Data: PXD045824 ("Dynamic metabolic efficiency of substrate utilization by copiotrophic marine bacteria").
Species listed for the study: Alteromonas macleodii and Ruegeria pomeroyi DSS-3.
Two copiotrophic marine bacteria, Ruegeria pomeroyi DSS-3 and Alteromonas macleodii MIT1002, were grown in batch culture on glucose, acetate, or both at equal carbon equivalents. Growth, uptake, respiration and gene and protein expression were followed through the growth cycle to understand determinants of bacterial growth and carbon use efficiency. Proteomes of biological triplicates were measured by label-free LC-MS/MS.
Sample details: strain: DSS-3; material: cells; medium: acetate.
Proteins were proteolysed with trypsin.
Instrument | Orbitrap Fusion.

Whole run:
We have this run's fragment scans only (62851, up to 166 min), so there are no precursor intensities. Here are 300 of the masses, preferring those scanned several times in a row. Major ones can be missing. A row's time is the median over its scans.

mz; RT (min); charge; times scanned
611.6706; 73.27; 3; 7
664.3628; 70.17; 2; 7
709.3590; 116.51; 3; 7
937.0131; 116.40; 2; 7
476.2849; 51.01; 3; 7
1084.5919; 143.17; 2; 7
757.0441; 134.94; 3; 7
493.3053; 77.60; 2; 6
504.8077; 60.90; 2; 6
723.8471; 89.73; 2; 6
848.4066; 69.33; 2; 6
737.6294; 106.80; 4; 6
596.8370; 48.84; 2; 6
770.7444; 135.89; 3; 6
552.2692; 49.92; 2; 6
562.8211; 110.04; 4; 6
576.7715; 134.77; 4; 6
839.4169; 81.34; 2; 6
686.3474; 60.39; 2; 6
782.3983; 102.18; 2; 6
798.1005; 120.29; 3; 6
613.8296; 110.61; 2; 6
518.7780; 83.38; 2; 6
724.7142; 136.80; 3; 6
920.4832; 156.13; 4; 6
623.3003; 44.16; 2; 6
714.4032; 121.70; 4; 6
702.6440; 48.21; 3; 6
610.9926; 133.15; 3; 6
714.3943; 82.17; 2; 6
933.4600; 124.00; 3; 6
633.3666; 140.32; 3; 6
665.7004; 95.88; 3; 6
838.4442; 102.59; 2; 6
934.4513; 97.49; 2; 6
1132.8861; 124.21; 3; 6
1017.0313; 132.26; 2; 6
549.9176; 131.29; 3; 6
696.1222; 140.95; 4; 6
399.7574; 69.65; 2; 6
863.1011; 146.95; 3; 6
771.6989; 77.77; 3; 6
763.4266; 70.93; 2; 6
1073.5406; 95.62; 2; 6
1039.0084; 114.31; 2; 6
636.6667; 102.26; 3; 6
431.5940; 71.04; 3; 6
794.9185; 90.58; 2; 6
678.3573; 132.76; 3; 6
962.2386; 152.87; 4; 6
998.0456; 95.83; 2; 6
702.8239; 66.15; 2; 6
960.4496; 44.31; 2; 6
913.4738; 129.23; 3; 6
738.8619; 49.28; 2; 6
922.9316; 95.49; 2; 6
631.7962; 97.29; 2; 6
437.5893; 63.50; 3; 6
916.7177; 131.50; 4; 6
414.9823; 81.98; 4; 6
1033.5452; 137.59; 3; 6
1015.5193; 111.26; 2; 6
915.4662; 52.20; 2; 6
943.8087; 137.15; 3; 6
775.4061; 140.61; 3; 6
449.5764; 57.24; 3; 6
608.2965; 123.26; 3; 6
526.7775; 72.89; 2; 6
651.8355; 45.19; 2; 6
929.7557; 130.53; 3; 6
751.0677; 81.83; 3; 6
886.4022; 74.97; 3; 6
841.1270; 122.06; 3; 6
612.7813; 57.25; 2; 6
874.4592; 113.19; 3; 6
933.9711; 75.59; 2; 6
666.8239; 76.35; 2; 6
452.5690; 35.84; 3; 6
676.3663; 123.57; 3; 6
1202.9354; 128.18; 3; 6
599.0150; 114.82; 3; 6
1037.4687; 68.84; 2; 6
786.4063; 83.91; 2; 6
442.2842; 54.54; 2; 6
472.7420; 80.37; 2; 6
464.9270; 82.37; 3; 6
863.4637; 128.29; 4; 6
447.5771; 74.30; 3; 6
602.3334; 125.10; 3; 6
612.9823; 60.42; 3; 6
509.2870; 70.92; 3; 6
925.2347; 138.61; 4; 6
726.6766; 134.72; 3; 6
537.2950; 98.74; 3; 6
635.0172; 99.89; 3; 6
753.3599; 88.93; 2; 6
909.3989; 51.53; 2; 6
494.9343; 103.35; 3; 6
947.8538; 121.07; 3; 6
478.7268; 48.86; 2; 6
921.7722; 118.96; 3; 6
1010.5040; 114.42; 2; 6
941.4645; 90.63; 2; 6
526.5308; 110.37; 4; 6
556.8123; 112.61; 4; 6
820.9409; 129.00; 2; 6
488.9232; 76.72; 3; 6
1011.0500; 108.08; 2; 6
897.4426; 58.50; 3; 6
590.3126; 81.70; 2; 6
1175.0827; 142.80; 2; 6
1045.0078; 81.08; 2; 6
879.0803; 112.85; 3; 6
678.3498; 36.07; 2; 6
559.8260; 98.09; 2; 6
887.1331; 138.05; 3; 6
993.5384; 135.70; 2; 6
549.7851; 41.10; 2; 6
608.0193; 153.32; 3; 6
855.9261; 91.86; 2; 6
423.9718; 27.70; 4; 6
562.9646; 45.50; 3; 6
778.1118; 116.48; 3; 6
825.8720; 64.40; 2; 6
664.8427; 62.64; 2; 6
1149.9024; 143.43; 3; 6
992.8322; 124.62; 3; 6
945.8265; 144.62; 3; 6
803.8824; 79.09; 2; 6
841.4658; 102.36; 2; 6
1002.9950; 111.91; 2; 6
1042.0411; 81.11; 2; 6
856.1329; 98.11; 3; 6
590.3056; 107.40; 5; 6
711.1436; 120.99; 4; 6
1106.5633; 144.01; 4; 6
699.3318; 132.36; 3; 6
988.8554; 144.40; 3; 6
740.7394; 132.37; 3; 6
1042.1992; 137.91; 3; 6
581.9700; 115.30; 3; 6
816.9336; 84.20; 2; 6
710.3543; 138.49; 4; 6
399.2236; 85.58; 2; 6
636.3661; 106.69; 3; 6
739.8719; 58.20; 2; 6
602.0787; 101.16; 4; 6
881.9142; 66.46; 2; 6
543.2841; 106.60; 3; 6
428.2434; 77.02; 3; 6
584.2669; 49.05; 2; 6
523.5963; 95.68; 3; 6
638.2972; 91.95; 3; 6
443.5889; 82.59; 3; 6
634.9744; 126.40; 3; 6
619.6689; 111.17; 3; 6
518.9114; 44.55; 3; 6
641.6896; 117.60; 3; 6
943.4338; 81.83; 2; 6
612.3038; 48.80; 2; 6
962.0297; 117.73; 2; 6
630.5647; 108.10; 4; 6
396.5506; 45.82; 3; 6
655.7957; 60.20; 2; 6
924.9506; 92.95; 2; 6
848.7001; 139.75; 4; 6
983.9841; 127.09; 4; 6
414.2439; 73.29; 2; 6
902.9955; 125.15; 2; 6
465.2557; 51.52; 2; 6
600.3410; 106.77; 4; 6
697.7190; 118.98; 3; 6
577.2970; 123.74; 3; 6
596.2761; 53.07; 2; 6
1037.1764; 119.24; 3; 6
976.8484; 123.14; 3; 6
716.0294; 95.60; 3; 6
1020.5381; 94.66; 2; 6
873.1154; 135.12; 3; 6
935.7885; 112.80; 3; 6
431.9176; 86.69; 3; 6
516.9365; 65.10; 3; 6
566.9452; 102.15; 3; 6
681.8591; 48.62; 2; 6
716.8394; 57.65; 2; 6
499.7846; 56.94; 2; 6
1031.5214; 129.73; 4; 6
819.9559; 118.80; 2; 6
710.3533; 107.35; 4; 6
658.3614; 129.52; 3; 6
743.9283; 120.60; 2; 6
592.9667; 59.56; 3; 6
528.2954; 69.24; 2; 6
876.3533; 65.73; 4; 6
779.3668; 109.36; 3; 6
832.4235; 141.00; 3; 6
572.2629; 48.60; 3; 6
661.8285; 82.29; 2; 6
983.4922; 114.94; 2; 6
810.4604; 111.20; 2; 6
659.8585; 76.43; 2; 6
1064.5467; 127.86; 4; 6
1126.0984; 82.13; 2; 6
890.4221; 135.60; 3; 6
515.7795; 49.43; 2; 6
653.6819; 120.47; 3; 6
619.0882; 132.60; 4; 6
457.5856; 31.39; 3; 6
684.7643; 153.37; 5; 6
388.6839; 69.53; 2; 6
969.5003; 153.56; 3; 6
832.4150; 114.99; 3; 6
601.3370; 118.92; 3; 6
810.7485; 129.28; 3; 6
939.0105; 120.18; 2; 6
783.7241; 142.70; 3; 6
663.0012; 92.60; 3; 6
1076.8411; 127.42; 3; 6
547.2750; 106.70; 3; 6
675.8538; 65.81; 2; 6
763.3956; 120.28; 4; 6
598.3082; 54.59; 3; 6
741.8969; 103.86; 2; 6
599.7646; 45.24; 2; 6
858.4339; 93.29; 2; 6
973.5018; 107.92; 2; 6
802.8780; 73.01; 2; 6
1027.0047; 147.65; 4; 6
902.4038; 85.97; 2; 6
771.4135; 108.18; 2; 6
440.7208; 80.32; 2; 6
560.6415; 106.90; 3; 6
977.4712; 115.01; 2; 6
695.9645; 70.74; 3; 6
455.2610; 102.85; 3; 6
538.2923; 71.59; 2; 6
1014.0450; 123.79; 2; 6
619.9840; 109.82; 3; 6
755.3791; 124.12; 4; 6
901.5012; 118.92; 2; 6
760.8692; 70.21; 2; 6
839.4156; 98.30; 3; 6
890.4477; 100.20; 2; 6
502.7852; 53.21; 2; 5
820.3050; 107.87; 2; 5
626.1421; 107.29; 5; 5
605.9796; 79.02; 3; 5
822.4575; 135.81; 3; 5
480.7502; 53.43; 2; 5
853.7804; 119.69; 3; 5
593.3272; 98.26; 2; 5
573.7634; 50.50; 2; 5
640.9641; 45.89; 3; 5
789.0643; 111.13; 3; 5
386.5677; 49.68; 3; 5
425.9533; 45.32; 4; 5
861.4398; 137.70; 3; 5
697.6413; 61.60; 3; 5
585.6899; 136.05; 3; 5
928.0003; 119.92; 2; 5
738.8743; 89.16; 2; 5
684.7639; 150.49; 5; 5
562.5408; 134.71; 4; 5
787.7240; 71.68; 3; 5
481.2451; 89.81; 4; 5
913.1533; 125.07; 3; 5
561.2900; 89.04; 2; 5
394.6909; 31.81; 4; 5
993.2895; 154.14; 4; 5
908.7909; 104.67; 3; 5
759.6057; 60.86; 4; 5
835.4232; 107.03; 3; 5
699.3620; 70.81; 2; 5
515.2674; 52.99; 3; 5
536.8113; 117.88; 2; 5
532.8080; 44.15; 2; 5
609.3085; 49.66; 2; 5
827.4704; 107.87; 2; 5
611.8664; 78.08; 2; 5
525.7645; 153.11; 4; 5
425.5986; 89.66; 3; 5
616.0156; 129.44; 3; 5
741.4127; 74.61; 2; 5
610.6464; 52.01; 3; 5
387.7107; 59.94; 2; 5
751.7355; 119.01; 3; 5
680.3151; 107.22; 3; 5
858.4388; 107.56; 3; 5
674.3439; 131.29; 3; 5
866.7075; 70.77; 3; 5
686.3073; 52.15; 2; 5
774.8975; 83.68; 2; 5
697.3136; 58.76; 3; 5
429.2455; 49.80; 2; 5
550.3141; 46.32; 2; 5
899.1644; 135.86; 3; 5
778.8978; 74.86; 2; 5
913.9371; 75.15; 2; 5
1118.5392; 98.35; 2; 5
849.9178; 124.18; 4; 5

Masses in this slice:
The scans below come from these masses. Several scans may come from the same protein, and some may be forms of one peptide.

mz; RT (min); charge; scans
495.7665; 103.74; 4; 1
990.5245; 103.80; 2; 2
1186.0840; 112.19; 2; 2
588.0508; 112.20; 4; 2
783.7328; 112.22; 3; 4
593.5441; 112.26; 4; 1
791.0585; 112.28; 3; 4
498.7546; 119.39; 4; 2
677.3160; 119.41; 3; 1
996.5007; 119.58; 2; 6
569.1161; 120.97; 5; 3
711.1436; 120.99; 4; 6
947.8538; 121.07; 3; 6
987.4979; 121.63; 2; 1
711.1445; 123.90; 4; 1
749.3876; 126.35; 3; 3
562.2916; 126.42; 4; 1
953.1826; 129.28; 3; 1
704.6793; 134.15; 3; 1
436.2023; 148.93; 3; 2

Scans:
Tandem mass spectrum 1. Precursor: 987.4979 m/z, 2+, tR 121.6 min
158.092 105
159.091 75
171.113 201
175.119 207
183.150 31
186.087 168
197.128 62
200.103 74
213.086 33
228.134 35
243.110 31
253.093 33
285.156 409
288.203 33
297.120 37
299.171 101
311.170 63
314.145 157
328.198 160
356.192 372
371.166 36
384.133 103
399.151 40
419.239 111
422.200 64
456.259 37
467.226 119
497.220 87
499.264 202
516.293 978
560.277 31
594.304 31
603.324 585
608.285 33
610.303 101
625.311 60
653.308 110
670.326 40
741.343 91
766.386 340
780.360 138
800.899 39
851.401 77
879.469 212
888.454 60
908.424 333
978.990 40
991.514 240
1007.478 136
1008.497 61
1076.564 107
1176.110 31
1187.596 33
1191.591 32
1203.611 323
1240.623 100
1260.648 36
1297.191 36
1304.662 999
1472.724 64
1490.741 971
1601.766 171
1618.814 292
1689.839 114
Assignments:
175.12,y1
419.24,y3
516.29,y4
603.32,y5
766.39,y6
879.47,y7
1203.61,y11
1304.66,y12
1490.74,y13
1618.81,y14
1689.84,y15
171.11,b2
285.16,b3
356.19,b4
670.33,b6
158.09,y1-NH3
499.26,y4-NH3
1472.72,y13-H2O
1601.77,y14-NH3
800.90,y14-H2O++
467.23,b5-NH3
653.31,b6-NH3
328.20,a4
978.99,precursor-NH3++
186.09,int NA
200.10,int AQ
228.13,int LN
299.17,int LNA
314.15,int NAQ
159.09,imm W
Proposed peptides:
#1 GLNAQWTD[-18.0106]GGLLYSPPFR: highly likely

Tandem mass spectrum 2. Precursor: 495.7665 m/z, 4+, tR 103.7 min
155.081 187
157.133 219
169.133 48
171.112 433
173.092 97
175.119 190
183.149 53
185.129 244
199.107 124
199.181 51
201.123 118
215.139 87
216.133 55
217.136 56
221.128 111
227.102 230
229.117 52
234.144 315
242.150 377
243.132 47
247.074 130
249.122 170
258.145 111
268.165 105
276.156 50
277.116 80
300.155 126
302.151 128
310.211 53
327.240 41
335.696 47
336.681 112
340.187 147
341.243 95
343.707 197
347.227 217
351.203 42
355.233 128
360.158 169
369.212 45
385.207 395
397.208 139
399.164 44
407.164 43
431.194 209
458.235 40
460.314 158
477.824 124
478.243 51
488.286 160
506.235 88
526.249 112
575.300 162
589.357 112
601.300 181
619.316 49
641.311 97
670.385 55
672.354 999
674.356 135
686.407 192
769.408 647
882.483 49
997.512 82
Assignments:
234.14,y2
347.23,y3
460.31,y4
589.36,y5
686.41,y6
343.71,y6++
173.09,b2
216.13,y2-H2O
155.08,b2-H2O
302.15,b3-H2O
431.19,b4-H2O
Proposed peptides:
#1 ATFENPGDHVLLPEIISK: highly likely
Another precursor seems to contribute: AVALMDLPPGLEEK [z=3] - b2 171.11, b3 242.15, y2 276.16, b4 355.23, y5 575.30, b6 601.30, y6 672.35, y7 769.41, y9 997.51

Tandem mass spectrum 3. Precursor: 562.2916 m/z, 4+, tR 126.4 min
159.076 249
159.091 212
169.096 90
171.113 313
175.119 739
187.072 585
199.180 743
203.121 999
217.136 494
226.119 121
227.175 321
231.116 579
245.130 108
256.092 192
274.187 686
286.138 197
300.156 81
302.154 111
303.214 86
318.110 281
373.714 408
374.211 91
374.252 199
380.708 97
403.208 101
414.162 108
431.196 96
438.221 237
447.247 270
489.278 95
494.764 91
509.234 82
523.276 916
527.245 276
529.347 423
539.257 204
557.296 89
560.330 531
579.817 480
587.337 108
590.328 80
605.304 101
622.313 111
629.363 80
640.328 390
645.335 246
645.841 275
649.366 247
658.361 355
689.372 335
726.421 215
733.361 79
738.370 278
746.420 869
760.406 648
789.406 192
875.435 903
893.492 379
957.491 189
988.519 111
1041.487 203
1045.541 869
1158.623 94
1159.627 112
Assignments:
175.12,y1
303.21,y2
374.25,y3
560.33,y4
689.37,y5
760.41,y6
380.71,y6++
875.44,y7
438.22,y7++
988.52,y8
494.76,y8++
1045.54,y9
523.28,y9++
1158.62,y10
579.82,y10++
645.34,y11++
738.37,y13++
227.18,b2
557.30,b6
957.49,b10
640.33,b7-H2O
199.18,a2
159.08,int GT
171.11,int LG
187.07,int EG
217.14,int ML-CO
245.13,int ML
286.14,int GLD
300.16,int LGE
302.15,int MLG
318.11,int GEM
431.20,int LGEM
159.09,imm W
645.84,y11++ isotope
1159.63,y10 isotope
Proposed peptides:
#1 ILGSEGTLGEMLGLDAEWAKR: almost certain

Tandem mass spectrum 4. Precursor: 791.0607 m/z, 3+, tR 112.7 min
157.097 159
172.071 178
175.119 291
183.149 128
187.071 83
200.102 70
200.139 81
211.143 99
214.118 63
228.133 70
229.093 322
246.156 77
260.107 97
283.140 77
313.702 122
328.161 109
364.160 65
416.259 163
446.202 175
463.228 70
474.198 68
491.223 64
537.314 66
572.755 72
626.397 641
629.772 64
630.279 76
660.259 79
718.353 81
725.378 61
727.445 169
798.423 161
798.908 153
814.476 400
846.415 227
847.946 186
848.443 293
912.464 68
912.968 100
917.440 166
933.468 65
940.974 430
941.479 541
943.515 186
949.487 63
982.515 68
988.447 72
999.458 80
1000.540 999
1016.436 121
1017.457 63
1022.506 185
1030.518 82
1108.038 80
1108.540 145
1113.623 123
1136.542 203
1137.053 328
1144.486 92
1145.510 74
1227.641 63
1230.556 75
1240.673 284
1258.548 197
Assignments: none made
Proposed peptides: none found

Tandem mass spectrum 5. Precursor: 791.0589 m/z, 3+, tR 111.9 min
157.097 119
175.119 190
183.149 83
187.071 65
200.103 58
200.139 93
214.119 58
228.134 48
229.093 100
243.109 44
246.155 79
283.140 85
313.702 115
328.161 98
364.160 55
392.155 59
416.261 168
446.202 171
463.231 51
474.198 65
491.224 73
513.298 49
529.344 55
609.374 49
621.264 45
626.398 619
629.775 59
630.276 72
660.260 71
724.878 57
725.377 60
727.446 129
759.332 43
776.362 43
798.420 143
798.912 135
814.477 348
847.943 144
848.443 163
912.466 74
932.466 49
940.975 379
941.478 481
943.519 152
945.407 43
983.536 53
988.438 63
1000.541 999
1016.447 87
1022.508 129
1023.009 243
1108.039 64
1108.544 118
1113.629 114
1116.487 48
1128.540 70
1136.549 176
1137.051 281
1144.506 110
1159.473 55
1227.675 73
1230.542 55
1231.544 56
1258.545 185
Assignments: none made
Proposed peptides: unidentified

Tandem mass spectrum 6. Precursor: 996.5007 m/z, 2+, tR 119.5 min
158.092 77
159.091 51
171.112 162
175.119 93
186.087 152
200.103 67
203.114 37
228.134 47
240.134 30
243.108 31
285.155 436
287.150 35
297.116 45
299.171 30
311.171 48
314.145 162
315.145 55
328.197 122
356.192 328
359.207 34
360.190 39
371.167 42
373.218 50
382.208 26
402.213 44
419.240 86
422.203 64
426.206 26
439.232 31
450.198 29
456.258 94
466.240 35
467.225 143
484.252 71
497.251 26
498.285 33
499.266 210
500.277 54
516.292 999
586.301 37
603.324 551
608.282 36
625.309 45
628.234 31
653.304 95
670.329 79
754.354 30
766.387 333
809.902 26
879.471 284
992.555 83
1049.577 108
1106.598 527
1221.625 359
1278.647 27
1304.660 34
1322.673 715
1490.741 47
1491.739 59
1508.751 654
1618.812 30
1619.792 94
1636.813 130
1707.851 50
Relative to scan 1, this peptide measures about 18.01 Da heavier. Recurring here: scan 1's b4, b6, y1, y3, y4, y5, y6 and y7. Moved by the same mass: scan 1's y11 to 1221.63, y12 to 1322.67, y13 to 1508.75, y14 to 1636.81, y15 to 1707.85.
Assignments:
175.12,y1
419.24,y3
516.29,y4
603.32,y5
766.39,y6
879.47,y7
992.56,y8
1049.58,y9
1106.60,y10
1221.63,y11
1322.67,y12
1508.75,y13
1636.81,y14
1707.85,y15
171.11,b2
285.16,b3
356.19,b4
484.25,b5
670.33,b6
158.09,y1-NH3
402.21,y3-NH3
498.29,y4-H2O
499.27,y4-NH3
586.30,y5-NH3
1304.66,y12-H2O
1490.74,y13-H2O
1618.81,y14-H2O
1619.79,y14-NH3
809.90,y14-H2O++
466.24,b5-H2O
467.23,b5-NH3
653.30,b6-NH3
754.35,b7-NH3
328.20,a4
456.26,a5
186.09,int NA
200.10,int AQ
228.13,int LN
287.15,int QW-CO
299.17,int LNA
314.15,int NAQ
315.15,int QW
159.09,imm W
1491.74,y13-H2O isotope
Proposed peptides:
#1 GLNAQWTDGGLLYSPPFR: almost certain

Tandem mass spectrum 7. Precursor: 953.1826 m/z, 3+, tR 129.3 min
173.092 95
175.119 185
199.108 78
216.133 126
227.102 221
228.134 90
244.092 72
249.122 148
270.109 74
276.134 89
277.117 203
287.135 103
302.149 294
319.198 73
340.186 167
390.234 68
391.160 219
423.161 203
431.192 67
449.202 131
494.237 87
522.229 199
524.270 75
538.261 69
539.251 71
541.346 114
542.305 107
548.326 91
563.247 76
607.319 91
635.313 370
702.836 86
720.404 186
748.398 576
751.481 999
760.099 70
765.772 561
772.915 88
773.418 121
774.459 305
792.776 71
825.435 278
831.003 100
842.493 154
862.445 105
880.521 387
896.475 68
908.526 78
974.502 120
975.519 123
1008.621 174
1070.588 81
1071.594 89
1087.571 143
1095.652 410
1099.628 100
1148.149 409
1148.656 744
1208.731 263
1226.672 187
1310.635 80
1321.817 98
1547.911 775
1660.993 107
Assignments:
175.12,y1
541.35,y5
751.48,y7
880.52,y8
1008.62,y9
1095.65,y10
548.33,y10++
1208.73,y11
1321.82,y12
1547.91,y14
774.46,y14++
1660.99,y15
831.00,y15++
1099.63,y20++
1148.15,y21++
173.09,b2
449.20,b4
563.25,b5
1310.64,b12
302.15,b3-H2O
431.19,b4-H2O
199.11,int PE-CO
216.13,int SK
227.10,int PE
244.09,int EN
249.12,int TF
270.11,int PGD
277.12,int FE
340.19,int LPE
391.16,int FEN
423.16,int PGDH[+15.9949]
522.23,int PGDH[+15.9949]V
635.31,int PGDH[+15.9949]VL
1148.66,y21++ isotope
Proposed peptides:
#1 ATFENPGDH[+15.9949]VLLPEIISKEPLGPLVR: more likely than not

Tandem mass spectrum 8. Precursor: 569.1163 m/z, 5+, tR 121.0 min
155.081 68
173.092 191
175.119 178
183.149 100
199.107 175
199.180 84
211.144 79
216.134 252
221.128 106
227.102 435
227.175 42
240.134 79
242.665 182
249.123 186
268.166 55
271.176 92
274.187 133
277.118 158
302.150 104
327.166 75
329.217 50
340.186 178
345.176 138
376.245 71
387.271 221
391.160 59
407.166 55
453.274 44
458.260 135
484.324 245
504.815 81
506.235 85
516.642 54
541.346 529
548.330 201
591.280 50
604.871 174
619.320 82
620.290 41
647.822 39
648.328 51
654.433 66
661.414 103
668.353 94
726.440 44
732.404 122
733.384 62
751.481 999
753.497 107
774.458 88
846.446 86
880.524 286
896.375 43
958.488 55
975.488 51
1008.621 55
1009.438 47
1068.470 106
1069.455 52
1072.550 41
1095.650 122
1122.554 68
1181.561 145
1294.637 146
Compared with scan 2, the neutral mass is about 861.51 Da heavier. Shared peaks include scan 2's b2. Moved by the same mass, divided by the ion's charge: that scan's y2 to 1095.65 (y10 here), y6++ to 774.46 (y14++ here).
Assignments:
175.12,y1
274.19,y2
387.27,y3
484.32,y4
242.67,y4++
541.35,y5
271.18,y5++
654.43,y6
751.48,y7
376.25,y7++
880.52,y8
1008.62,y9
504.82,y9++
1095.65,y10
548.33,y10++
604.87,y11++
661.41,y12++
774.46,y14++
516.64,y14+++
173.09,b2
1068.47,b10
1181.56,b11
591.28,b11++
1294.64,b12
647.82,b12++
155.08,b2-H2O
302.15,b3-H2O
183.15,int LP-CO
199.11,int PE-CO
199.18,int LL-CO
211.14,int LP
216.13,int SK
221.13,int TF-CO
227.10,int PE
227.18,int LL
249.12,int TF
268.17,int PLG
277.12,int FE
327.17,int SKE-H2O
329.22,int ISK
340.19,int LPE
345.18,int SKE
391.16,int FEN
407.17,int PGDH
453.27,int LLPE
458.26,int ISKE
506.24,int PGDHV
619.32,int PGDHVL
648.33,b12++ isotope
Proposed peptides:
#1 ATFENPGDHVLLPEIISKEPLGPLVR: almost certain

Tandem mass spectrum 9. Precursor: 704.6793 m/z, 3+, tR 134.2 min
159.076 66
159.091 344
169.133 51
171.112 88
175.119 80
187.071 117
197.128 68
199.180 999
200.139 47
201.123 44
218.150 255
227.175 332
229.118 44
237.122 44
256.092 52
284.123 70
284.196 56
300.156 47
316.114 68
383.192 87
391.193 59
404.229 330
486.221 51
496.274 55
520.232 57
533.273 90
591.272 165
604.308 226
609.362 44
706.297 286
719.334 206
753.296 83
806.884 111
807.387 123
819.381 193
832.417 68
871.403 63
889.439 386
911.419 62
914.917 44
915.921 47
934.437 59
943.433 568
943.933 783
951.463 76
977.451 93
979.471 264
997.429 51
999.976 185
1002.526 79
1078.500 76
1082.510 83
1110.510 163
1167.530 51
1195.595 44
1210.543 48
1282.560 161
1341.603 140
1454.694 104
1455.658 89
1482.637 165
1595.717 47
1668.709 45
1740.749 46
Assignments:
218.15,y2
404.23,y3
533.27,y4
604.31,y5
719.33,y6
832.42,y7
889.44,y8
1002.53,y9
1341.60,y12
1454.69,y13
806.88,y15++
871.40,y16++
914.92,y17++
943.43,y18++
999.98,y19++
227.18,b2
284.20,b3
979.47,b10
1110.51,b11
200.14,y2-H2O
201.12,y2-NH3
199.18,a2
1082.51,a11
159.08,int GT
171.11,int LG
187.07,int EG
229.12,int LD
300.16,int LDA
316.11,int DAE
159.09,imm W
807.39,y15++ isotope
943.93,y18++ isotope
Proposed peptides:
#1 ILGSEGTLGEMLGLDAEWAK + a sodium ion in place of a proton (+21.982 Da) (site open): highly likely

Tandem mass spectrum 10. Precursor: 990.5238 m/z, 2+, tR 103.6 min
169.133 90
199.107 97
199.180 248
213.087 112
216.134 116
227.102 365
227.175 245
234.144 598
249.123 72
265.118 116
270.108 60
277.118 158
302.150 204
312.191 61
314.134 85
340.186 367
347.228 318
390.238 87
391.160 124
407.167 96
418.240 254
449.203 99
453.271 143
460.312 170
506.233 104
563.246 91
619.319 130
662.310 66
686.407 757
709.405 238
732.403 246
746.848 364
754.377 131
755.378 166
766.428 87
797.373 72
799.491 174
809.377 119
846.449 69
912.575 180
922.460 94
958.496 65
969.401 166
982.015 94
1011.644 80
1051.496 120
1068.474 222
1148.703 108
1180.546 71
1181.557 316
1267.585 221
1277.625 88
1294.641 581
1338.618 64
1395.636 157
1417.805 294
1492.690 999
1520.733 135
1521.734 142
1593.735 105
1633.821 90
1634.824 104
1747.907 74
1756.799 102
The same neutral mass as scan 2, at another charge and at about the same time. Shared peaks include scan 2's y2, y3, y4 and y6.
Assignments:
234.14,y2
347.23,y3
460.31,y4
686.41,y6
799.49,y7
912.58,y8
1011.64,y9
1148.70,y10
1417.81,y13
709.41,y13++
766.43,y14++
449.20,b4
563.25,b5
969.40,b9
1068.47,b10
1181.56,b11
1294.64,b12
1520.73,b14
1633.82,b15
216.13,y2-H2O
302.15,b3-H2O
1277.63,b12-NH3
982.02,precursor-NH3++
199.11,int PE-CO
199.18,int LL-CO
227.10,int PE
227.18,int LL
249.12,int TF
270.11,int PGD
277.12,int FE
340.19,int LPE
391.16,int FEN
407.17,int PGDH
453.27,int LLPE
506.23,int PGDHV
619.32,int PGDHVL
1521.73,b14 isotope
1634.82,b15 isotope
Proposed peptides:
#1 ATFENPGDHVLLPEIISK: almost certain

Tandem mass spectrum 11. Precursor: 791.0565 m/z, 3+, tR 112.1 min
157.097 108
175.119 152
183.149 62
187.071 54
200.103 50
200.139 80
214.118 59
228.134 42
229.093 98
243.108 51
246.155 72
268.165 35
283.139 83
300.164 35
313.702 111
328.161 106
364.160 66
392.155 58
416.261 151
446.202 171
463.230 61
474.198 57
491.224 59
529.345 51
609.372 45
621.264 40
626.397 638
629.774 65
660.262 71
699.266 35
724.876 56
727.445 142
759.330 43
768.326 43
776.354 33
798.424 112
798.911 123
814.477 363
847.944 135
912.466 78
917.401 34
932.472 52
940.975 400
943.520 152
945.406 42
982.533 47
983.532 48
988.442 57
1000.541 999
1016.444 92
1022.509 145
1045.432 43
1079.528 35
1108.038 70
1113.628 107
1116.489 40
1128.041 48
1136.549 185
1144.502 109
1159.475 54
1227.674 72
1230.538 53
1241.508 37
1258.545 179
Assignments: none made
Proposed peptides: unassigned

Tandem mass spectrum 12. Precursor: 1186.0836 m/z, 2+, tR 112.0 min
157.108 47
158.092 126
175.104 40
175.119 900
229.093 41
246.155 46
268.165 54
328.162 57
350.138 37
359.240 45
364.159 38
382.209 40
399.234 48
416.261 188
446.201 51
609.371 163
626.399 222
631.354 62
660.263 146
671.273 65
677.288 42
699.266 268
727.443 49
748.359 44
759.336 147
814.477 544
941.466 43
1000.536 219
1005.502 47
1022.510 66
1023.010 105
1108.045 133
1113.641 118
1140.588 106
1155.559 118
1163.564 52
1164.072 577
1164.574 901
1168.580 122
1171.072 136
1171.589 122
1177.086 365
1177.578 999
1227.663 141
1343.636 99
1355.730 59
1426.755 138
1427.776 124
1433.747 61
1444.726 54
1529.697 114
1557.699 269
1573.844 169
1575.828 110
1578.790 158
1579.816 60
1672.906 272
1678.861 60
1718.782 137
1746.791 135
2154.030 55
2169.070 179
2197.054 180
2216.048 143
Assignments:
175.12,y1
246.16,y2
359.24,y3
416.26,y4
626.40,y6
727.44,y7
814.48,y8
1000.54,y10
1113.64,y11
1227.66,y12
1355.73,y13
1426.76,y14
1573.84,y15
1672.91,y16
1022.51,y19++
1108.05,y21++
328.16,b4
699.27,b7
1557.70,b15
2197.05,b22
157.11,y1-H2O
158.09,y1-NH3
399.23,y4-NH3
609.37,y6-NH3
671.27,a7
1529.70,a15
2169.07,a22
1177.09,precursor-H2O++
1177.58,precursor-NH3++
229.09,int GGN
268.17,int PIG
1023.01,y19++ isotope
Proposed peptides:
#1 VGGNYGEVFAQNIGESTPIGLAR with a sodium ion in place of a proton (+21.982 Da); the site is not settled: highly likely

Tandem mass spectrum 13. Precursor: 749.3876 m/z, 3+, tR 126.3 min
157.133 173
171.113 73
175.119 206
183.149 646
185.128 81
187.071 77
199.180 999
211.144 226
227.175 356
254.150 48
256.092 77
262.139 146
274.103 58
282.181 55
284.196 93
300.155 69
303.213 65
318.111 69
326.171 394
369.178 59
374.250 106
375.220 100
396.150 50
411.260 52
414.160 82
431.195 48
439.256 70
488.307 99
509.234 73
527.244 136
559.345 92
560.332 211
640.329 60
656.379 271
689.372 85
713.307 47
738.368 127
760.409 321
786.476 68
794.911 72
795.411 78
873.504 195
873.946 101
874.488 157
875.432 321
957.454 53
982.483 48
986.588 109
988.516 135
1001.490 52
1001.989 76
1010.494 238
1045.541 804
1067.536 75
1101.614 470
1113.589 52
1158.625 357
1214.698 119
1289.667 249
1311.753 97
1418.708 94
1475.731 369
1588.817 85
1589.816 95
Same neutral mass as scan 3, at another charge and at about the same time. The peaks in common include scan 3's y4, y5, y6, y7, y8, y9, y10 and y13++.
Assignments:
175.12,y1
303.21,y2
374.25,y3
560.33,y4
689.37,y5
760.41,y6
875.43,y7
988.52,y8
1045.54,y9
1158.63,y10
1289.67,y11
1418.71,y12
1475.73,y13
738.37,y13++
1588.82,y14
794.91,y14++
873.95,y16++
1010.49,y19++
227.18,b2
284.20,b3
1001.49,y19-H2O++
1001.99,y19-NH3++
640.33,b7-H2O
199.18,a2
171.11,int LG
187.07,int EG
256.09,int GSE-H2O
274.10,int GSE
300.16,int LGE
318.11,int GEM
431.20,int LGEM
795.41,y14++ isotope
1589.82,y14 isotope
Proposed peptides:
#1 ILGSEGTLGEMLGLDAEWAKR: almost certain
Another precursor seems to contribute: ALPIDLSNLALLDK [z=2] - b2 185.13, y2 262.14, b3 282.18, y4 488.31, y5 559.35, y7 786.48, y8 873.50, y9 986.59, y10 1101.61, y11 1214.70, y12 1311.75

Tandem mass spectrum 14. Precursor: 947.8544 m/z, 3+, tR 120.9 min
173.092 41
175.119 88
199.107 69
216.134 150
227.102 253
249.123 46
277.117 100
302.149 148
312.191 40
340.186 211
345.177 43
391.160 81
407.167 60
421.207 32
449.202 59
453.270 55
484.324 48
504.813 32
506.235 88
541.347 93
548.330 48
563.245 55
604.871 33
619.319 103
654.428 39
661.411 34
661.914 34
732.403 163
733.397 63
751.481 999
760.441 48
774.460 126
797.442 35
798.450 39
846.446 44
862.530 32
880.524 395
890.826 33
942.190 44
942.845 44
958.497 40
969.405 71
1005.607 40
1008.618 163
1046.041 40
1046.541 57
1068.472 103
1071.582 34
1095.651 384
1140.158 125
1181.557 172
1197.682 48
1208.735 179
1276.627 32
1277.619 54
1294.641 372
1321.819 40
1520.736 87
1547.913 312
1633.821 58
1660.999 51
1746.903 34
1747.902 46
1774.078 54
Same neutral mass as scan 8, at another charge and at about the same time. Recurring here: that scan's y8, y9, y9++, y10, y10++, y11++, y12++ and y14++.
Assignments:
175.12,y1
484.32,y4
541.35,y5
654.43,y6
751.48,y7
880.52,y8
1008.62,y9
504.81,y9++
1095.65,y10
548.33,y10++
1208.74,y11
604.87,y11++
1321.82,y12
661.41,y12++
1547.91,y14
774.46,y14++
1661.00,y15
1774.08,y16
1005.61,y18++
1140.16,y21++
173.09,b2
449.20,b4
563.25,b5
969.41,b9
1068.47,b10
1181.56,b11
1294.64,b12
1520.74,b14
1633.82,b15
1746.90,b16
1046.04,b19++
302.15,b3-H2O
1276.63,b12-H2O
1277.62,b12-NH3
421.21,a4
199.11,int PE-CO
216.13,int SK
227.10,int PE
249.12,int TF
277.12,int FE
340.19,int LPE
345.18,int SKE
391.16,int FEN
407.17,int PGDH
453.27,int LLPE
506.24,int PGDHV
619.32,int PGDHVL
661.91,y12++ isotope
1046.54,b19++ isotope
1747.90,b16 isotope
Proposed peptides:
#1 ATFENPGDHVLLPEIISKEPLGPLVR: almost certain

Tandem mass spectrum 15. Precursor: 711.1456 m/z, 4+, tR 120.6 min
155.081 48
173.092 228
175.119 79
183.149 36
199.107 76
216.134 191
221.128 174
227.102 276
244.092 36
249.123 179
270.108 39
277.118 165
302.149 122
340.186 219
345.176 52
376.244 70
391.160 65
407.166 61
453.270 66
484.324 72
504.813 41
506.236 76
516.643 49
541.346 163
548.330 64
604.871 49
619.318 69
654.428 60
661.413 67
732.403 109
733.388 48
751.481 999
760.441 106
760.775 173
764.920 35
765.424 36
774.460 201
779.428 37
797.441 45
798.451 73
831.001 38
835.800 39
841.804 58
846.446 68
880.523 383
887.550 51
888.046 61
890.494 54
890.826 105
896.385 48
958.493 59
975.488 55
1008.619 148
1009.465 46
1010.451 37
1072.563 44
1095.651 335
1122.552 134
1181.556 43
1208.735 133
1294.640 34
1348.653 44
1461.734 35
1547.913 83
Same neutral mass as scan 8, in a different charge state and at about the same time. Recurring here: scan 8's y9, y9++, y10, y10++, y11++, y12++, y14++ and y14+++.
Assignments:
175.12,y1
484.32,y4
541.35,y5
654.43,y6
751.48,y7
376.24,y7++
880.52,y8
1008.62,y9
504.81,y9++
1095.65,y10
548.33,y10++
1208.74,y11
604.87,y11++
661.41,y12++
1547.91,y14
774.46,y14++
516.64,y14+++
831.00,y15++
887.55,y16++
760.44,y21+++
798.45,y22+++
890.49,y24+++
173.09,b2
1181.56,b11
1294.64,b12
155.08,b2-H2O
302.15,b3-H2O
199.11,int PE-CO
216.13,int SK
221.13,int TF-CO
227.10,int PE
244.09,int EN
249.12,int TF
270.11,int PGD
277.12,int FE
340.19,int LPE
345.18,int SKE
391.16,int FEN
407.17,int PGDH
453.27,int LLPE
506.24,int PGDHV
619.32,int PGDHVL
760.78,y21+++ isotope
888.05,y16++ isotope
890.83,y24+++ isotope
Proposed peptides:
#1 ATFENPGDHVLLPEIISKEPLGPLVR: almost certain

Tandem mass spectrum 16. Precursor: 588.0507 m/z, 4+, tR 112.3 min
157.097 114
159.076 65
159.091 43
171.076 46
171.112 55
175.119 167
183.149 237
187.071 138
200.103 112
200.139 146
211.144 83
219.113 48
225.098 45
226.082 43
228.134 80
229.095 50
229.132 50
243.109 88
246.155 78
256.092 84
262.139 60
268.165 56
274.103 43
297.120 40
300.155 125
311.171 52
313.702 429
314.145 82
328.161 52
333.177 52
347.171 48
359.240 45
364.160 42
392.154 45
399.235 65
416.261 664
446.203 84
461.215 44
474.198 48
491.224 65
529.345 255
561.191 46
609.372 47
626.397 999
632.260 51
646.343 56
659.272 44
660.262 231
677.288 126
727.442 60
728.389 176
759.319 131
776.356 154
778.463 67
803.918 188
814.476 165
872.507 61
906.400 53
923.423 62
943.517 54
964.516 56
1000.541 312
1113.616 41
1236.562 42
Relative to scan 12, this peptide measures about 21.98 Da lighter. Shared peaks include scan 12's y2, y3, y4, y6, y7, y8, y10 and y11. Moved by the same mass: scan 12's b7 to 677.29.
Assignments:
175.12,y1
246.16,y2
359.24,y3
416.26,y4
529.35,y5
626.40,y6
313.70,y6++
727.44,y7
814.48,y8
943.52,y9
1000.54,y10
1113.62,y11
157.10,b2
328.16,b4
491.22,b5
677.29,b7
776.36,b8
923.42,b9
1236.56,b12
229.13,y2-NH3
399.24,y4-NH3
609.37,y6-NH3
474.20,b5-NH3
659.27,b7-H2O
660.26,b7-NH3
906.40,b9-NH3
159.08,int GE-CO
171.11,int IG
183.15,int PI-CO
187.07,int GE
200.10,int AQ
200.14,int NI-CO
211.14,int PI
219.11,int FA
228.13,int NI
229.10,int GGN
243.11,int QN
256.09,int GES-H2O
268.17,int PIG
274.10,int GES
300.16,int IGE
314.15,int AQN
347.17,int FAQ
392.15,int GGNY
461.22,int FAQN
Proposed peptides:
#1 VGGNYGEVFAQNIGESTPIGLAR: almost certain

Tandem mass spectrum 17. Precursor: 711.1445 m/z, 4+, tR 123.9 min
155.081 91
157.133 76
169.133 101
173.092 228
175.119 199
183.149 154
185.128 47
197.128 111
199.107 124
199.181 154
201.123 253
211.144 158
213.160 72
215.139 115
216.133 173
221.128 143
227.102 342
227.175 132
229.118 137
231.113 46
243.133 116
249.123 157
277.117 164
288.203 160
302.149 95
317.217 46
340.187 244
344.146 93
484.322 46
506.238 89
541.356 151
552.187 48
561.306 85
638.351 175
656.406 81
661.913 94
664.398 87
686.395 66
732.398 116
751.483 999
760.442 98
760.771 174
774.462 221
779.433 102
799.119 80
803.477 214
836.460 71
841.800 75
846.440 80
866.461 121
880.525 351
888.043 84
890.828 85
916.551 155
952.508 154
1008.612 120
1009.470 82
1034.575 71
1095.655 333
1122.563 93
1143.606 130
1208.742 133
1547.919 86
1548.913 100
Same neutral mass as scan 8, at another charge, but 3 min later. The peaks in common include that scan's b2, y1, y4, y7, y8, y9, y10 and y14++.
Assignments:
175.12,y1
484.32,y4
751.48,y7
880.53,y8
1008.61,y9
1095.66,y10
1208.74,y11
1547.92,y14
774.46,y14++
760.44,y21+++
173.09,b2
155.08,b2-H2O
302.15,b3-H2O
340.19,int LPE
506.24,int PGDHV
760.77,y21+++ isotope
1548.91,y14 isotope
Proposed peptides:
#1 ATFENPGDHVLLPEIISKEPLGPLVR: highly likely

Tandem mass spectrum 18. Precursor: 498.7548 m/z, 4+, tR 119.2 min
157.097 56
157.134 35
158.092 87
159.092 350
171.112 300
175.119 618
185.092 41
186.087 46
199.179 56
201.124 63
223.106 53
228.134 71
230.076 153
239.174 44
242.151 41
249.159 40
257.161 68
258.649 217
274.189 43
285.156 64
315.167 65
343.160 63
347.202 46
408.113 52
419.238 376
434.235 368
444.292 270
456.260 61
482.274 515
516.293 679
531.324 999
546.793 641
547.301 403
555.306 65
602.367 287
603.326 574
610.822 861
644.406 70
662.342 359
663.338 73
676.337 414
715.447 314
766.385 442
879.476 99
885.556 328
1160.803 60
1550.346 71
The same neutral mass as scan 6, at another charge and at about the same time. Shared peaks include scan 6's b2, b3, y1, y3, y4, y5, y6 and y7.
Assignments:
175.12,y1
419.24,y3
516.29,y4
258.65,y4++
603.33,y5
766.39,y6
879.48,y7
171.11,b2
285.16,b3
158.09,y1-NH3
257.16,a3
228.13,int GGL
230.08,int DGG
343.16,int DGGL
159.09,imm W
Proposed peptides:
#1 GLNAQWTDGGLLYSPPFR: highly likely
Another precursor seems to contribute: RPIDPERIDQMISGIVR [z=4] - y2 274.19, y4 444.29, b4 482.27, y5 531.32, y6 644.41

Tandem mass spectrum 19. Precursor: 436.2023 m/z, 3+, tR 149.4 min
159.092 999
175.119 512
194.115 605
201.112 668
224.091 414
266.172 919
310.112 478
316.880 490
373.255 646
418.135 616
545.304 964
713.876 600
Assignments:
175.12,y1
373.26,y3
545.30,y5
310.11,b3
224.09,b4++
159.09,imm W
Proposed peptides:
#1 HGDHEWGDVVR: almost certain

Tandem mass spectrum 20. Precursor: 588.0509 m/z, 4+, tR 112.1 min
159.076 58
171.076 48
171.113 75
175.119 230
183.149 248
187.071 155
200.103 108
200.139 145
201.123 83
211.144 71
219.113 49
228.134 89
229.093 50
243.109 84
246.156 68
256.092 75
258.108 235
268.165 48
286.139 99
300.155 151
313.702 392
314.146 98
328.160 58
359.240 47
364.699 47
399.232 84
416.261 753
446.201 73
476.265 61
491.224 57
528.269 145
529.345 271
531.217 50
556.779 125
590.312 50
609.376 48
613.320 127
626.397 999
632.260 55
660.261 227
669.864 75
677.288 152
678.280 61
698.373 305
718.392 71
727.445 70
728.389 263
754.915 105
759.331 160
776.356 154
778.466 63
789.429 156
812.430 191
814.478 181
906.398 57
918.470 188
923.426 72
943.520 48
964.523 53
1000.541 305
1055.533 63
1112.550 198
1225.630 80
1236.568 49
The same precursor as scan 16 and at about the same time. The peaks in common include that scan's y4, y5, y6, y6++, y7, y8, y9 and y10.
Assignments:
175.12,y1
246.16,y2
359.24,y3
416.26,y4
529.35,y5
626.40,y6
313.70,y6++
727.45,y7
814.48,y8
943.52,y9
1000.54,y10
328.16,b4
491.22,b5
677.29,b7
776.36,b8
923.43,b9
1236.57,b12
399.23,y4-NH3
609.38,y6-NH3
531.22,b6-NH3
660.26,b7-NH3
759.33,b8-NH3
906.40,b9-NH3
159.08,int GE-CO
171.11,int IG
183.15,int PI-CO
187.07,int GE
200.10,int AQ
200.14,int NI-CO
211.14,int PI
219.11,int FA
228.13,int NI
229.09,int GGN
243.11,int QN
268.17,int PIG
286.14,int GEV
300.16,int IGE
314.15,int AQN
Proposed peptides:
#1 VGGNYGEVFAQNIGESTPIGLAR: almost certain

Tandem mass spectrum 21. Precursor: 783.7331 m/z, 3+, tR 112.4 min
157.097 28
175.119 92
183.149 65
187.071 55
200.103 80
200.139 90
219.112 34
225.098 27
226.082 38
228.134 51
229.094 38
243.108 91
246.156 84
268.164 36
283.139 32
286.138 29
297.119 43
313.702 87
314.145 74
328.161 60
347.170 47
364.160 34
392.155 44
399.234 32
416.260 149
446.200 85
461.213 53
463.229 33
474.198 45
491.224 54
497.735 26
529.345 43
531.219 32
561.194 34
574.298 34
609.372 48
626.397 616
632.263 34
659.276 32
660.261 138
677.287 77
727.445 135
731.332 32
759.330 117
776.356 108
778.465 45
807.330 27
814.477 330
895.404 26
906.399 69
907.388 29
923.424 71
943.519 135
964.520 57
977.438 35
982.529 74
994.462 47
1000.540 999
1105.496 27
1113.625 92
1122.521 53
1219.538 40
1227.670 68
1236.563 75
Same neutral mass as scan 20, at another charge and at about the same time. Shared peaks include that scan's y4, y5, y6, y6++, y7, y8, y9 and y10.
Assignments:
175.12,y1
246.16,y2
416.26,y4
529.35,y5
626.40,y6
313.70,y6++
727.45,y7
814.48,y8
943.52,y9
1000.54,y10
1113.63,y11
1227.67,y12
157.10,b2
328.16,b4
491.22,b5
677.29,b7
776.36,b8
923.42,b9
994.46,b10
1122.52,b11
1236.56,b12
399.23,y4-NH3
609.37,y6-NH3
982.53,y10-H2O
474.20,b5-NH3
531.22,b6-NH3
659.28,b7-H2O
660.26,b7-NH3
759.33,b8-NH3
906.40,b9-NH3
977.44,b10-NH3
1105.50,b11-NH3
1219.54,b12-NH3
463.23,a5
187.07,int GE
200.10,int AQ
200.14,int NI-CO
219.11,int FA
228.13,int NI
229.09,int GGN
243.11,int QN
268.16,int PIG
286.14,int GEV
314.15,int AQN
347.17,int FAQ
392.16,int GGNY
461.21,int FAQN
Proposed peptides:
#1 VGGNYGEVFAQNIGESTPIGLAR: almost certain

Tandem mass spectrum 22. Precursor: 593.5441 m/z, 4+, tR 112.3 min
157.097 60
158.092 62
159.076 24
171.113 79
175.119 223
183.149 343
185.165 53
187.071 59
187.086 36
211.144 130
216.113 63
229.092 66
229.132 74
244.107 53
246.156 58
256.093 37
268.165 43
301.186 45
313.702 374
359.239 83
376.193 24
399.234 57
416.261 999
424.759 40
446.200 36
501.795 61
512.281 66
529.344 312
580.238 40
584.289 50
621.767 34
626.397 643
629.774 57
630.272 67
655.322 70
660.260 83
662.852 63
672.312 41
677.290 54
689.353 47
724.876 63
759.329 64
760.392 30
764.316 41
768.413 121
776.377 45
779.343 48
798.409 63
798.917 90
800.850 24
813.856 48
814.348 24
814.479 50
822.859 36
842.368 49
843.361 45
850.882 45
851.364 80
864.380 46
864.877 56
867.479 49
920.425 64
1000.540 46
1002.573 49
The same neutral mass as scan 12, at another charge and at about the same time. A modification may sit on another residue here, which would move the fragments between the two sites. The peaks in common include that scan's y1, y2, y3, y4, y6 and y8.
Assignments:
175.12,y1
246.16,y2
359.24,y3
416.26,y4
529.34,y5
626.40,y6
313.70,y6++
814.48,y8
689.35,y13++
724.88,y14++
798.41,y15++
157.10,b2
677.29,b7
158.09,y1-NH3
229.13,y2-NH3
399.23,y4-NH3
660.26,b7-NH3
759.33,b8-NH3
159.08,int GE-CO
171.11,int IG
183.15,int PI-CO
187.07,int GE
211.14,int PI
229.09,int GGN
268.17,int PIG
798.92,y15++ isotope
Proposed peptides:
#1 VGGNYGEVFAQNIGESTPIGLAR with a sodium ion in place of a proton (+21.982 Da) (unlocalised): highly likely

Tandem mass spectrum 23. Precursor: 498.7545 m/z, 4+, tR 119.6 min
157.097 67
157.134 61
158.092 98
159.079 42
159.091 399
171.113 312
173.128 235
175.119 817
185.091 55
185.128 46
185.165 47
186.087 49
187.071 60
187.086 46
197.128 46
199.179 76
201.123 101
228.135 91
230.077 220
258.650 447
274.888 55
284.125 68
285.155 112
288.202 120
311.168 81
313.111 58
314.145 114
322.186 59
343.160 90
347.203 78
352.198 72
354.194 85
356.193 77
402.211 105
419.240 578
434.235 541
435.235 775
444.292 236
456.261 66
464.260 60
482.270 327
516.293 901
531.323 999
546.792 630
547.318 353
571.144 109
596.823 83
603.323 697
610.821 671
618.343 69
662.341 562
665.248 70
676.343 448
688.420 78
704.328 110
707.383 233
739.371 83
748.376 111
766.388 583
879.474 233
The same precursor as scan 18 and at about the same time. Recurring here: that scan's b3, y1, y3, y4, y4++, y5, y6 and y7.
Assignments:
175.12,y1
322.19,y2
419.24,y3
516.29,y4
258.65,y4++
603.32,y5
766.39,y6
879.47,y7
171.11,b2
285.16,b3
356.19,b4
158.09,y1-NH3
402.21,y3-NH3
748.38,y6-H2O
228.14,int GGL
230.08,int DGG
314.15,int NAQ
343.16,int DGGL
159.09,imm W
Proposed peptides:
#1 GLNAQWTDGGLLYSPPFR: almost certain

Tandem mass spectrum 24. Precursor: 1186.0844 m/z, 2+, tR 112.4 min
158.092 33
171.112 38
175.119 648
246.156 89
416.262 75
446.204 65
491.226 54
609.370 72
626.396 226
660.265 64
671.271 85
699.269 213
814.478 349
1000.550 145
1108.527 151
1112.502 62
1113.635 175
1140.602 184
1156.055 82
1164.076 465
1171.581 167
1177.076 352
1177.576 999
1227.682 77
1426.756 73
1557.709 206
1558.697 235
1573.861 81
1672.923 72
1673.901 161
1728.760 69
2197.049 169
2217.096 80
The same precursor as scan 12 and at about the same time. Shared peaks include scan 12's y6, y8, y10, y11, y12, y14, y15 and y16.
Assignments:
175.12,y1
246.16,y2
416.26,y4
626.40,y6
814.48,y8
1000.55,y10
1113.64,y11
1227.68,y12
1426.76,y14
1573.86,y15
1672.92,y16
491.23,b5
699.27,b7
1557.71,b15
2197.05,b22
158.09,y1-NH3
609.37,y6-NH3
1728.76,b17-NH3
671.27,a7
1177.08,precursor-H2O++
1177.58,precursor-NH3++
171.11,int IG
Proposed peptides:
#1 VGGNYGEVFAQNIGESTPIGLAR with a sodium ion in place of a proton (+21.982 Da) (unlocalised): highly likely

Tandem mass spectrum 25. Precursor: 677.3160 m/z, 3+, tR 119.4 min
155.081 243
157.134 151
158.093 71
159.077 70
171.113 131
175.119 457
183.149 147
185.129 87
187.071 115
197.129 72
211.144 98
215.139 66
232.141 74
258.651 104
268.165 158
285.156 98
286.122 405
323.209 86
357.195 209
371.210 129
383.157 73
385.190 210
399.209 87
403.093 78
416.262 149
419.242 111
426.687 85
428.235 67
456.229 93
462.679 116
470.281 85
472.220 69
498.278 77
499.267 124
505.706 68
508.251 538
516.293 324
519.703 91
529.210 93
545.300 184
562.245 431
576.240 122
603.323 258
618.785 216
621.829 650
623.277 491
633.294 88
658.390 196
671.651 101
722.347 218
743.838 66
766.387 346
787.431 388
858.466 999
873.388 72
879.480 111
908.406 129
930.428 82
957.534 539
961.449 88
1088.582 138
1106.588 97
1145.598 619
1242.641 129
Compared with scan 18, this peptide measures about 37.94 Da heavier. The peaks in common include that scan's b3, y1, y3, y4, y4++, y5, y6 and y7.
Assignments:
175.12,y1
419.24,y3
516.29,y4
258.65,y4++
603.32,y5
766.39,y6
879.48,y7
1106.59,y10
873.39,y15++
930.43,y16++
171.11,b2
285.16,b3
158.09,y1-NH3
498.28,y4-H2O
499.27,y4-NH3
1088.58,y10-H2O
545.30,y10-NH3++
671.65,precursor-NH3+++
Proposed peptides:
#1 GLNAQWTDGGLLYSPPFR and a calcium ion in place of two protons (+37.947 Da), position not fixed by the fragments: highly likely

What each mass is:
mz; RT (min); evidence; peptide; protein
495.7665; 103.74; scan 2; ATFENPGDHVLLPEIISK; Glutamate/glutamine/aspartate/asparagine ABC transporter, periplasmic substrate-binding protein (Q5LW24)
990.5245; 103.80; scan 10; ATFENPGDHVLLPEIISK; Glutamate/glutamine/aspartate/asparagine ABC transporter, periplasmic substrate-binding protein (Q5LW24)
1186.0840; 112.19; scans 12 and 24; VGGNYGEVFAQNIGESTPIGLAR plus a sodium ion in place of a proton (+21.982 Da), site not determined; Glutamate/glutamine/aspartate/asparagine ABC transporter, periplasmic substrate-binding protein (Q5LW24)
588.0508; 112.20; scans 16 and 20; VGGNYGEVFAQNIGESTPIGLAR; Glutamate/glutamine/aspartate/asparagine ABC transporter, periplasmic substrate-binding protein (Q5LW24)
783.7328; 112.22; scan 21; VGGNYGEVFAQNIGESTPIGLAR; Glutamate/glutamine/aspartate/asparagine ABC transporter, periplasmic substrate-binding protein (Q5LW24)
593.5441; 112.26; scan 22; VGGNYGEVFAQNIGESTPIGLAR with a sodium ion in place of a proton (+21.982 Da); the site is not settled; Glutamate/glutamine/aspartate/asparagine ABC transporter, periplasmic substrate-binding protein (Q5LW24)
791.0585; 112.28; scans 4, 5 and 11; unlabelled; -
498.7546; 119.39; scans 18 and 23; GLNAQWTDGGLLYSPPFR; Glutamate/glutamine/aspartate/asparagine ABC transporter, periplasmic substrate-binding protein (Q5LW24)
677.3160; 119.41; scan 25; GLNAQWTDGGLLYSPPFR and a calcium ion in place of two protons (+37.947 Da), position not fixed by the fragments; Glutamate/glutamine/aspartate/asparagine ABC transporter, periplasmic substrate-binding protein (Q5LW24)
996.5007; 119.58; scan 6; GLNAQWTDGGLLYSPPFR; Glutamate/glutamine/aspartate/asparagine ABC transporter, periplasmic substrate-binding protein (Q5LW24)
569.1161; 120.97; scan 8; ATFENPGDHVLLPEIISKEPLGPLVR; Glutamate/glutamine/aspartate/asparagine ABC transporter, periplasmic substrate-binding protein (Q5LW24)
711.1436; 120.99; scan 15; ATFENPGDHVLLPEIISKEPLGPLVR; Glutamate/glutamine/aspartate/asparagine ABC transporter, periplasmic substrate-binding protein (Q5LW24)
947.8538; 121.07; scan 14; ATFENPGDHVLLPEIISKEPLGPLVR; Glutamate/glutamine/aspartate/asparagine ABC transporter, periplasmic substrate-binding protein (Q5LW24)
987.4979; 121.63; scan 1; GLNAQWTD[-18.0106]GGLLYSPPFR; Glutamate/glutamine/aspartate/asparagine ABC transporter, periplasmic substrate-binding protein (Q5LW24)
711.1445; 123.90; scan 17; ATFENPGDHVLLPEIISKEPLGPLVR; Glutamate/glutamine/aspartate/asparagine ABC transporter, periplasmic substrate-binding protein (Q5LW24)
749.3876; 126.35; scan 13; ILGSEGTLGEMLGLDAEWAKR; Glutamate/glutamine/aspartate/asparagine ABC transporter, periplasmic substrate-binding protein (Q5LW24)
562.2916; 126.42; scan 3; ILGSEGTLGEMLGLDAEWAKR; Glutamate/glutamine/aspartate/asparagine ABC transporter, periplasmic substrate-binding protein (Q5LW24)
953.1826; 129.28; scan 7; ATFENPGDH[+15.9949]VLLPEIISKEPLGPLVR (uncertain); Glutamate/glutamine/aspartate/asparagine ABC transporter, periplasmic substrate-binding protein (Q5LW24), if the peptide is right
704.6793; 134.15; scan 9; ILGSEGTLGEMLGLDAEWAK + a sodium ion in place of a proton (+21.982 Da) (site open); Glutamate/glutamine/aspartate/asparagine ABC transporter, periplasmic substrate-binding protein (Q5LW24)
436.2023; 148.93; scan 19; HGDHEWGDVVR; Glutamate/glutamine/aspartate/asparagine ABC transporter, periplasmic substrate-binding protein (Q5LW24)

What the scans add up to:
- Scans 1, 2, 3, 6, 8, 9, 10, 12, 13, 14, 15, 16, 17, 18, 19, 20, 21, 22, 23, 24 and 25: 7 peptides of Glutamate/glutamine/aspartate/asparagine ABC transporter, periplasmic substrate-binding protein (SPO0519, Q5LW24). These scans cover residues 246-282, 316-336 and 340-380 of its 380 residues. Scan 7 may belong here too.